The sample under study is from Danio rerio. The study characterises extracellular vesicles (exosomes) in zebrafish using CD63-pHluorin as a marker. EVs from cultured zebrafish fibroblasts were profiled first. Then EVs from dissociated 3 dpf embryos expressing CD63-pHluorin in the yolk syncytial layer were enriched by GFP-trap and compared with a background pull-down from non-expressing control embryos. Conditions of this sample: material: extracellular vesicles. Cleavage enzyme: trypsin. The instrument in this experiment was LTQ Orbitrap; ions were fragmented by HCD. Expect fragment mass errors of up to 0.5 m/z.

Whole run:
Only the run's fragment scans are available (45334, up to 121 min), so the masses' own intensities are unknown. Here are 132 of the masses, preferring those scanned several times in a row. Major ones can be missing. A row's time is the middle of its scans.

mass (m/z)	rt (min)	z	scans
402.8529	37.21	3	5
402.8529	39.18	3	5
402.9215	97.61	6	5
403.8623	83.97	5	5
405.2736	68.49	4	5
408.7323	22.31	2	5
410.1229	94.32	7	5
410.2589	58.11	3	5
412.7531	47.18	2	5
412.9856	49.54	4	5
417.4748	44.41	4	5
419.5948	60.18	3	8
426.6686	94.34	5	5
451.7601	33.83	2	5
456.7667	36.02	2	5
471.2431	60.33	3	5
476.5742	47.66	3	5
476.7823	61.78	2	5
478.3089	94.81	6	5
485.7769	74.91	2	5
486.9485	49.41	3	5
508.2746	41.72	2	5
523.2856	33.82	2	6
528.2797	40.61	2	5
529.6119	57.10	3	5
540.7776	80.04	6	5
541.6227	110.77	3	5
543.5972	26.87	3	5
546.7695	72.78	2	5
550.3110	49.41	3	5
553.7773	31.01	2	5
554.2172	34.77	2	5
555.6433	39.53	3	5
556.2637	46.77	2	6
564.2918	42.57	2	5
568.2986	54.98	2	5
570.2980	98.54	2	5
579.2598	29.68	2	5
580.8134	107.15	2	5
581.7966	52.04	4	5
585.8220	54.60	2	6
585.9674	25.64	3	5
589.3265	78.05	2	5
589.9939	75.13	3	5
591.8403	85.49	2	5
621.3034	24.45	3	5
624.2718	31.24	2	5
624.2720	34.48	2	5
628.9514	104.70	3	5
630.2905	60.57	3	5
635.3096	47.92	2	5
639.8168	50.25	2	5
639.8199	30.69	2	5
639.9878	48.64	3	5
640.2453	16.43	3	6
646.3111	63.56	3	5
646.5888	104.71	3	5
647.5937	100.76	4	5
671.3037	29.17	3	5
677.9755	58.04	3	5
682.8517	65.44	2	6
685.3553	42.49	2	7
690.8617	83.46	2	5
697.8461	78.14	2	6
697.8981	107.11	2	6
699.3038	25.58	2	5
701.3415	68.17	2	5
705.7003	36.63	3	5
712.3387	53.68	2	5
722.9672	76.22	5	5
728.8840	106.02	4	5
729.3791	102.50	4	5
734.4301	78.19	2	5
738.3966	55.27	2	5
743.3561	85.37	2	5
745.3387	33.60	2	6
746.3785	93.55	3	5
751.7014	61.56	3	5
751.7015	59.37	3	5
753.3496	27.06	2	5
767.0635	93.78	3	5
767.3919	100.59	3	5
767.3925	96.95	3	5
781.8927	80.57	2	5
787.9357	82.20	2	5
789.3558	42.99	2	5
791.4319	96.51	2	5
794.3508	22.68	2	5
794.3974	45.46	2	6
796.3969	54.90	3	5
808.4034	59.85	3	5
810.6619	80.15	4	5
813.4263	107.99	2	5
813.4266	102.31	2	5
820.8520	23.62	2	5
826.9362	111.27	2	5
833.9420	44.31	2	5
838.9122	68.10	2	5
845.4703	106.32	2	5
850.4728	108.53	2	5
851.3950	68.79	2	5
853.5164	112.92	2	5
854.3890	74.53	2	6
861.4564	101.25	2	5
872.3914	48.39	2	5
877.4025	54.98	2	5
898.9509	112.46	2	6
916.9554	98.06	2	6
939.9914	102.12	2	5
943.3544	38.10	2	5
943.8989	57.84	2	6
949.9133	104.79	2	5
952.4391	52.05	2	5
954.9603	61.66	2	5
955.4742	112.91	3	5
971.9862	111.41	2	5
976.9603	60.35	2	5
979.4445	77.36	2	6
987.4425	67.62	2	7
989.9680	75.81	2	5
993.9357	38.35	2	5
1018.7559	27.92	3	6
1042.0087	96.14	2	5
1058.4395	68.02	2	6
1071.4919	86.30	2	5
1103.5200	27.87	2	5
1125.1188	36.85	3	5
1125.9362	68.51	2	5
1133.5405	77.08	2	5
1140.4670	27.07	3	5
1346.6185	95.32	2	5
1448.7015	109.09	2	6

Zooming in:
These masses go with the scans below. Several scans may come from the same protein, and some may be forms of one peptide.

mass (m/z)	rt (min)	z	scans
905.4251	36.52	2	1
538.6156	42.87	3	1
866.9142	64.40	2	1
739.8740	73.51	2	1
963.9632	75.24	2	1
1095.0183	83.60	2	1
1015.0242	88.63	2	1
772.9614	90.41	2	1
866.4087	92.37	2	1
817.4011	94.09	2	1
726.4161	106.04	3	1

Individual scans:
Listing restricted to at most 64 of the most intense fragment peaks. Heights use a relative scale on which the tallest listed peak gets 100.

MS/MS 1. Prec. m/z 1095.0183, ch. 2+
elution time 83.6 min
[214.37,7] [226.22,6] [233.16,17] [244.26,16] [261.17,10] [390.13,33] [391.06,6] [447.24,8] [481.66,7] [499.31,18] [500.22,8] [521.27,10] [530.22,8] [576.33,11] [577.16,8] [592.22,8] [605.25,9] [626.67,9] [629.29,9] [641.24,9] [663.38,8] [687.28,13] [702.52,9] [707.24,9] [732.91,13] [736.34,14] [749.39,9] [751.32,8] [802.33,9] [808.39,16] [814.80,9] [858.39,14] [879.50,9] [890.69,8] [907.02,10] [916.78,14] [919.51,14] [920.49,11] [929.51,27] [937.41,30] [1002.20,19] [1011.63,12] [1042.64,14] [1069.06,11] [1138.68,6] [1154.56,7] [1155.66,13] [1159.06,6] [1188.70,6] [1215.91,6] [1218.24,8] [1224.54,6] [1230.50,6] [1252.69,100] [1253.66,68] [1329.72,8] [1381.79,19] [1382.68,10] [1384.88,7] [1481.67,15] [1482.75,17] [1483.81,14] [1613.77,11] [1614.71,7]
Fragment ions: y2-H2O 226.22; y2 244.26; b4 447.24; y5 499.31; b5 576.33; b6 707.24; y14-H2O(2+) 732.91; b7 808.39; y8 858.39; b8-H2O 919.51; y9 929.51; b8 937.41; y18(2+) 1002.20; y10 1042.64; y11-NH3 1138.68; y11 1155.66; y12 1252.69; y12 13C 1253.66; y13 1381.79; y13 13C 1382.68; y14 1482.75; y14 13C 1483.81; y15 1613.77; y15 13C 1614.71
Sequence: GEPYEMTEPIIATEEPASPK
Estimated confidence: confident, 99%
Protein: Titin isoform X1 (ttn.2, A0AC58GHF7)

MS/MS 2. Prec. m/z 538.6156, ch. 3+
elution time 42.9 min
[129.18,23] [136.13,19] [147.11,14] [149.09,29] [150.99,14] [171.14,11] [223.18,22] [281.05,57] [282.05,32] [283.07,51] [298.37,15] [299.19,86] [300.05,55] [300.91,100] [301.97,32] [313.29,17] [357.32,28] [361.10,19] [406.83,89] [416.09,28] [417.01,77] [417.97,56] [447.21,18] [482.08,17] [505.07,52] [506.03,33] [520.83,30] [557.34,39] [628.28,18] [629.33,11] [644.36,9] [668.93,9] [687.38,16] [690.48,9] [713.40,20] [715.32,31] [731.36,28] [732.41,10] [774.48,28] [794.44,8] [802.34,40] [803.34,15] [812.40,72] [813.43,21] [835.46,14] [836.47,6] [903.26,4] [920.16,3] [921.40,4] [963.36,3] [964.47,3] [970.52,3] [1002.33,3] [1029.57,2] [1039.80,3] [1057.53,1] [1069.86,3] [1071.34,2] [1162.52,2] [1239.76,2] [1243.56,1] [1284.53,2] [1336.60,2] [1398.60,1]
Fragment ions: y1-H2O 129.18; y1 147.11; b2-H2O 299.19; y8(2+) 406.83; y5 557.34; y6 or b12(2+) 628.28; b5 644.36; b6-H2O 713.40; y7 715.32; b6 731.36; b6 13C 732.41; y8-H2O 794.44; b7 802.34; b7 13C 803.34; y8 812.40; y8 13C 813.43; y10 970.52; b10 1057.53; y11 1071.34
Sequence: C(cam)REPTSAPSAPTLVK
Estimated confidence: confident, 99%
Protein: Titin isoform X1 (ttn.2, A0AC58GHF7)

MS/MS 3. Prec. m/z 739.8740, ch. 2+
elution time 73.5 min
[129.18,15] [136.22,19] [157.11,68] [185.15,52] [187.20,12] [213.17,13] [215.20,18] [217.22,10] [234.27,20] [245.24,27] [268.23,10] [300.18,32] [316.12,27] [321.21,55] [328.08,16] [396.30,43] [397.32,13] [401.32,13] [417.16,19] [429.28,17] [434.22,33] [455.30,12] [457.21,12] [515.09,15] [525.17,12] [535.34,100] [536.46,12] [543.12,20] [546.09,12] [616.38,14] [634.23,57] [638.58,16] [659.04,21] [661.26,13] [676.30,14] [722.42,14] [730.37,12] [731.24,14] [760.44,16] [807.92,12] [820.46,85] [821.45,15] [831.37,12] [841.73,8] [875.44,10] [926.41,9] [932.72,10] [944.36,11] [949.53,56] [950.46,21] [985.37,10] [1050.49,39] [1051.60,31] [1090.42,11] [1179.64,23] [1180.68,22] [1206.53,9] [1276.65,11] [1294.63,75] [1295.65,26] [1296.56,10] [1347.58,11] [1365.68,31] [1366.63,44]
Fragment ions: y1-H2O 129.18; a2 157.11; b2 185.15; y2-NH3 217.22; y2 234.27; b3 300.18; y3 321.21; y4-NH3 417.16; b4 429.28; y4 434.22; y5 535.34; y5 13C 536.46; y6-H2O 616.38; y6 634.23; y7 820.46; y7 13C 821.45; b8-H2O 926.41; b8 944.36; y8 949.53; y8 13C 950.46; y9 1050.49; y9 13C 1051.60; y10 1179.64; y11-H2O 1276.65; y11 1294.63; y11 13C 1295.65; y12 1365.68
Sequence: IADETEWVTISSK
Estimated confidence: confident, 99%
Protein: Titin isoform X1 (ttn.2, A0AC58GHF7)

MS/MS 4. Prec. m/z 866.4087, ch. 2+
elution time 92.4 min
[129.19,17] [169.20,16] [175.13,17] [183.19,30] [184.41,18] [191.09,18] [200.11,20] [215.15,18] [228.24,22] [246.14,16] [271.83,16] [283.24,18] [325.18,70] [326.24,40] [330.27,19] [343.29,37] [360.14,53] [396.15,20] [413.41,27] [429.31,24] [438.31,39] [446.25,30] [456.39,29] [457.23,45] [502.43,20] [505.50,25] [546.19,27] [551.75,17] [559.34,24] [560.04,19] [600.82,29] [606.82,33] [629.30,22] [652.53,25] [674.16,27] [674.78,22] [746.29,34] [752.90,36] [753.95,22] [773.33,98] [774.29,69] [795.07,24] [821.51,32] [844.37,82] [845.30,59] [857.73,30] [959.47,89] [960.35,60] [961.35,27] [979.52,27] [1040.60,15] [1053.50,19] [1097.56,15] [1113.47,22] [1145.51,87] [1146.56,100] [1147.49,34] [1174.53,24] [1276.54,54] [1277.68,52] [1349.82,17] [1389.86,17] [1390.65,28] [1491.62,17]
Fragment ions: b2 129.19; y1 175.13; y2-H2O 228.24; y2 246.14; b4-H2O 325.18; b4 343.29; y4 360.14; b5-H2O 438.31; b5 456.39; y5-H2O 457.23; a6 559.34; y14(2+) 746.29; y8 773.33; y9 844.37; p-H2O(2+) 857.73; y10 or b9 959.47; y11 1145.51; y12 1276.54; y12 13C 1277.68
Sequence: GALTLMWDAPSNDGGAR
Estimated confidence: confident, 99%
Protein: Titin isoform X1 (ttn.2, A0AC58GHF7)

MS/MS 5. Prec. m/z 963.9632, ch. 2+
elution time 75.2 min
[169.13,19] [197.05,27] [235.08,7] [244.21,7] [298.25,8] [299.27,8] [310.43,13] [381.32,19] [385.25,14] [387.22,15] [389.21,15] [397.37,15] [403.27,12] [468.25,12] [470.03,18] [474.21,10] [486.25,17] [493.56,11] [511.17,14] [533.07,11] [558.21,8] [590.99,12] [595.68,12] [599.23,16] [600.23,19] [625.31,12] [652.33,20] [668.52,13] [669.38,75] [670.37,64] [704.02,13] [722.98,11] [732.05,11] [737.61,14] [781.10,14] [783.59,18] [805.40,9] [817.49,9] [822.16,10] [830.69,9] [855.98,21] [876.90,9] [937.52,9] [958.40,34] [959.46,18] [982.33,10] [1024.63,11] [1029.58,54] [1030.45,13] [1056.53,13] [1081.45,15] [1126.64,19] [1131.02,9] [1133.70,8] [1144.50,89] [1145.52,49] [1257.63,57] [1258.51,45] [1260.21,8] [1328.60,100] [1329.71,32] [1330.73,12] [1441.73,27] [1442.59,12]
Fragment ions: b4 387.22; b5-H2O 468.25; b5 486.25; b6 599.23; b7-H2O or y6-NH3 652.33; y6 669.38; y16(2+) 876.90; y8 958.40; y8 13C 959.46; y9 1029.58; y9 13C 1030.45; y10 1144.50; y10 13C 1145.52; y11 1257.63; y12 1328.60; y12 13C 1329.71; y13 1441.73; y13 13C 1442.59
Sequence: SSDPVLAIDAC(cam)EPPNSVR
Estimated confidence: confident, 99%
Protein: Titin isoform X1 (ttn.2, A0AC58GHF7)

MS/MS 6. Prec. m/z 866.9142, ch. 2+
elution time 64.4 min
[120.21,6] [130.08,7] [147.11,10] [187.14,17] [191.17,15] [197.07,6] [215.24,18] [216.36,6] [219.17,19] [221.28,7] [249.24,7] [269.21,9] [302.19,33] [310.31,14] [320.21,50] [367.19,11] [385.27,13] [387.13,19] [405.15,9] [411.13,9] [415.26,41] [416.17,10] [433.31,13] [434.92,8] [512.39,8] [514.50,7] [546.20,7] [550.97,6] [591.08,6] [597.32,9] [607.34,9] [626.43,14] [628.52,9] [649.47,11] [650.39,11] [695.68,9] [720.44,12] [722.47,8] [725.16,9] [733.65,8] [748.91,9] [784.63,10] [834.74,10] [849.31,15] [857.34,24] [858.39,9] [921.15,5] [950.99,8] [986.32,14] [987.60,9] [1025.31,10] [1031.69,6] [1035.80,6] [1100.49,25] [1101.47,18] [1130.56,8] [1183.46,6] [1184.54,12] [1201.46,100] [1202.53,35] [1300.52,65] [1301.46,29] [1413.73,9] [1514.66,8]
Fragment ions: immonium F 120.21; y1-NH3 130.08; y1 147.11; a2 191.17; b2 219.17; b3-H2O 302.19; y2 310.31; b3 320.21; a4 405.15; y3 411.13; b4-H2O 415.26; b4-H2O 13C 416.17; b4 433.31; y4 512.39; b5-H2O 514.50; y9(2+) 550.97; y5 626.43; y7 857.34; y7 13C 858.39; y8 986.32; y9 1100.49; y9 13C 1101.47; y10-H2O 1183.46; y10-NH3 1184.54; y10 1201.46; y10 13C 1202.53; y11 1300.52; y11 13C 1301.46; y12 1413.73; y13 1514.66
Sequence: AFTIVTNEC(cam)ANTTYK
Estimated confidence: confident, 99%
Protein: Titin isoform X1 (ttn.2, A0AC58GHF7)

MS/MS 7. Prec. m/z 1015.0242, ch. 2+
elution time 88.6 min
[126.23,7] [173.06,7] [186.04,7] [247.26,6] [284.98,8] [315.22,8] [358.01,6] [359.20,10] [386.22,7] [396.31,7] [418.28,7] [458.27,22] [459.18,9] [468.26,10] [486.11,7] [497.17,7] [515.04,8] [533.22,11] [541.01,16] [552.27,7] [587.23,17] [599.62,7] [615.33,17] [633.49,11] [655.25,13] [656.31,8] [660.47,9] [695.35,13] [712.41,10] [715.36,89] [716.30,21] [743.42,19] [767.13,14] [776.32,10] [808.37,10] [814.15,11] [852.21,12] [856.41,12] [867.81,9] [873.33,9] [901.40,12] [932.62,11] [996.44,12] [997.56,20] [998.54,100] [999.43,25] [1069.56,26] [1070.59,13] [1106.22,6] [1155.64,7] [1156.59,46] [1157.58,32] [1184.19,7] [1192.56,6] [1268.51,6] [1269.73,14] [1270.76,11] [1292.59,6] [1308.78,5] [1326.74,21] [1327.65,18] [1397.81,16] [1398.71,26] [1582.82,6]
Fragment ions: b2 247.26; y4 458.27; y4 13C 459.18; a5 533.22; b6-NH3 615.33; y6 715.36; y6 13C 716.30; b8-NH3 743.42; b9-NH3 856.41; b9 873.33; y8 901.40; y9 998.54; y9 13C 999.43; y10 1069.56; y10 13C 1070.59; y11 1156.59; y11 13C 1157.58; y12 1269.73; y12 13C 1270.76; y13-H2O 1308.78; y13 1326.74; y13 13C 1327.65; y14 1397.81; y16 1582.82
Sequence: VFAENAAGLSAPSVPC(cam)PLTK
Estimated confidence: confident, 99%
Protein: Titin isoform X1 (ttn.2, A0AC58GHF7)

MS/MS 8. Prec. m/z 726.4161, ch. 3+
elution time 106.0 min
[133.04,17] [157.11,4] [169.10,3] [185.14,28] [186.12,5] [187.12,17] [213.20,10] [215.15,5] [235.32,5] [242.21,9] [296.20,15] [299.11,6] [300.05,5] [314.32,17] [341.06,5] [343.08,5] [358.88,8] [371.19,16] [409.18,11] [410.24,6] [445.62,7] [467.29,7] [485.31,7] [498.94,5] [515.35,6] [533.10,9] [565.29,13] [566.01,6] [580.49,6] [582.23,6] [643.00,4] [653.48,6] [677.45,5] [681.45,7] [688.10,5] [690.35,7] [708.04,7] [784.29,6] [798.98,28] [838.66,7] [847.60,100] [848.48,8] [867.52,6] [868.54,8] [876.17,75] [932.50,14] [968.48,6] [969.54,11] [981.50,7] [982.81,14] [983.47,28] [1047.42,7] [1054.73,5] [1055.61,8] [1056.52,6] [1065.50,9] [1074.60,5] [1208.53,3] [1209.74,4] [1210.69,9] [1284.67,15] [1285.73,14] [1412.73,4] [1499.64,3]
Fragment ions: a2 185.14; b2 213.20; y2-H2O 242.21; b3-H2O 296.20; b3 314.32; y3-H2O 371.19; b4-H2O 409.18; y14(3+) 533.10; y11(2+) 643.00; y14(2+) 798.98; y15-H2O(2+) 838.66; y15(2+) 847.60; y16(2+) 876.17; y17(2+) 932.50; y18(2+) 983.47; y9 1074.60; y11 1284.67; y11 13C 1285.73; y12 1412.73
Sequence: VITLGPPSQPIGPIRFDEIK
Estimated confidence: fairly confident, 90%
Protein: Titin isoform X1 (ttn.2, A0AC58GHF7)

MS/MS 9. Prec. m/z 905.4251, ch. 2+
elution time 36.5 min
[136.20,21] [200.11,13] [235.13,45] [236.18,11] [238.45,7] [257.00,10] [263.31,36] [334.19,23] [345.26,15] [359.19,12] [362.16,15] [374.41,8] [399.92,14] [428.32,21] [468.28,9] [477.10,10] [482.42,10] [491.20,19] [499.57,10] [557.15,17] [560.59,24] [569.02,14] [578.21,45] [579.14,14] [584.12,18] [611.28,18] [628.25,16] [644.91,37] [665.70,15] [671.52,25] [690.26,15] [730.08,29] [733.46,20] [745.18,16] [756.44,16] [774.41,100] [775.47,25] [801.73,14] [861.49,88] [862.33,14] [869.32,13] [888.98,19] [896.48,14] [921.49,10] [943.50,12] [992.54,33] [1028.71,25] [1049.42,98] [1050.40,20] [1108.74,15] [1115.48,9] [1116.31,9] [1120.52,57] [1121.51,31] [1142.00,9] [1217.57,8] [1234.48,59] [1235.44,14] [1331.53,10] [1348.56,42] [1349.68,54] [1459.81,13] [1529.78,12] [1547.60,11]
Fragment ions: immonium Y 136.20; a2 235.13; b2 263.31; b3 334.19; y3-NH3 345.26; y3 362.16; y4 491.20; y5 578.21; y5 13C 579.14; b6 690.26; a7 733.46; y7-H2O 756.44; y7 774.41; y7 13C 775.47; y8 861.49; y8 13C 862.33; p-H2O(2+) 896.48; y9 992.54; y10 1049.42; y10 13C 1050.40; b11-H2O 1115.48; y11 1120.52; y11 13C 1121.51; y12-NH3 1217.57; y12 1234.48; y12 13C 1235.44; y13-NH3 1331.53; y13 1348.56; y15-H2O 1529.78; y15 1547.60
Sequence: VYAQNNAGMSPVSEQSK
Estimated confidence: confident, 99%
Protein: Titin isoform X1 (ttn.2, A0AC58GHF7)

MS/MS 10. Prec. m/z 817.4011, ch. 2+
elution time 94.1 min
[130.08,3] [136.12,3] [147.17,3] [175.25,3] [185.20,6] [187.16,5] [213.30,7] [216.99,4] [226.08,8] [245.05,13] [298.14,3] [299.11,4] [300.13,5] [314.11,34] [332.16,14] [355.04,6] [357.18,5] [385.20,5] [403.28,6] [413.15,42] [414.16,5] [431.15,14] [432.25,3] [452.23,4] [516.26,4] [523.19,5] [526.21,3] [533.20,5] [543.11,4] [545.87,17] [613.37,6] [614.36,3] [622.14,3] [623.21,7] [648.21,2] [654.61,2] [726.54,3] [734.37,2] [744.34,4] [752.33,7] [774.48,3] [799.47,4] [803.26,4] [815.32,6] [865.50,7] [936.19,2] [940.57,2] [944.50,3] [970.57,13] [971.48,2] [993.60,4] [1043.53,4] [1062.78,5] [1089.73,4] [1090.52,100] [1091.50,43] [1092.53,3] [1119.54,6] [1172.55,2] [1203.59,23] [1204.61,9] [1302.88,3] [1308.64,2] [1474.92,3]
Fragment ions: y1-NH3 130.08; y1 147.17; a2 216.99; b2 245.05; b3-H2O 314.11; b3 332.16; a4 403.28; b4-H2O 413.15; b4 431.15; b4 13C 432.25; a5 516.26; b5-H2O 526.21; y9(2+) 545.87; a6 613.37; y6-H2O 734.37; y9 1090.52; y9 13C 1091.50; y10 1203.59; y10 13C 1204.61
Sequence: DESVIPQIEFEAEK
Estimated confidence: confident, 99%
Protein: Titin isoform X1 (ttn.2, A0AC58GHF7)

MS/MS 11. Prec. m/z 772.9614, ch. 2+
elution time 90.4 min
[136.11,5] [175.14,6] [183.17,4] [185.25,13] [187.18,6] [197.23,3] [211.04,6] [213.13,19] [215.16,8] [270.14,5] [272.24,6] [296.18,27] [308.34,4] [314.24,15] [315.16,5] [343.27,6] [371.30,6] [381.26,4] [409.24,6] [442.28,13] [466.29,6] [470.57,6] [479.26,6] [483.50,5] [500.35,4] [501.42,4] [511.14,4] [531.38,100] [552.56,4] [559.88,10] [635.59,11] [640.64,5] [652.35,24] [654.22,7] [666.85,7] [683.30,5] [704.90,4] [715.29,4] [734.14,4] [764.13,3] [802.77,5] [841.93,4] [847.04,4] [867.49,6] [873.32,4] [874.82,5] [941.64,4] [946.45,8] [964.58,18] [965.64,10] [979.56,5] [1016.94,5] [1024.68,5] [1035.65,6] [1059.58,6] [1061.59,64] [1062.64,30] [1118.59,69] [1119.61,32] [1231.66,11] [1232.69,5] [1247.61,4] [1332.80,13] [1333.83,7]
Relative to scan 8, the neutral mass is about 632.32 Da lighter. Shared peaks include that scan's b2 and b3. Shifted by that mass, divided by the ion's charge: scan 8's y9 to 442.28 (y4 here), y11 to 652.35 (y6 here), y15(2+) to 531.38 (y10(2+) here), y16(2+) to 559.88 (y11(2+) here), y18(2+) to 666.85 (y13(2+) here).
Fragment ions: y1 175.14; a2 185.25; b2 213.13; y2-H2O 270.14; b3-H2O 296.18; b3 314.24; b4-H2O 409.24; y4 442.28; b5-H2O 466.29; y10(2+) 531.38; y11(2+) 559.88; y6 652.35; y13(2+) 666.85; p-H2O(2+) 764.13; y8 867.49; y9-H2O 946.45; y9 964.58; y9 13C 965.64; y10 1061.59; y10 13C 1062.64; y11 1118.59; y11 13C 1119.61; y12 1231.66; y12 13C 1232.69; y13 1332.80; y13 13C 1333.83
Sequence: VITLGPPSQPIGPIR
Estimated confidence: confident, 99%
Protein: Titin isoform X1 (ttn.2, A0AC58GHF7)

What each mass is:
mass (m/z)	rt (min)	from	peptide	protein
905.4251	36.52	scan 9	VYAQNNAGMSPVSEQSK	ttn.2
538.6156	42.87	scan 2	C(cam)REPTSAPSAPTLVK	ttn.2
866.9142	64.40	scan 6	AFTIVTNEC(cam)ANTTYK	ttn.2
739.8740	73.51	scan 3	IADETEWVTISSK	ttn.2
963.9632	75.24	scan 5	SSDPVLAIDAC(cam)EPPNSVR	ttn.2
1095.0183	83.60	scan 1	GEPYEMTEPIIATEEPASPK	ttn.2
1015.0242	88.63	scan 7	VFAENAAGLSAPSVPC(cam)PLTK	ttn.2
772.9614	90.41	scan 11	VITLGPPSQPIGPIR	ttn.2
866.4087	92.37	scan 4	GALTLMWDAPSNDGGAR	ttn.2
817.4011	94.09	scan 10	DESVIPQIEFEAEK	ttn.2
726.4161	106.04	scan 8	VITLGPPSQPIGPIRFDEIK	ttn.2

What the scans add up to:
- Scans 1, 2, 3, 4, 5, 6, 7, 8, 9, 10 and 11: 11 peptides of Titin isoform X1 (ttn.2, A0AC58GHF7). These scans cover residues 24755-24774, 25456-25473, 25905-25917, 26109-26123, 26349-26368, 26529-26545, 26649-26662, 26942-26956, 27158-27174 and 27226-27245 of its 31820 residues.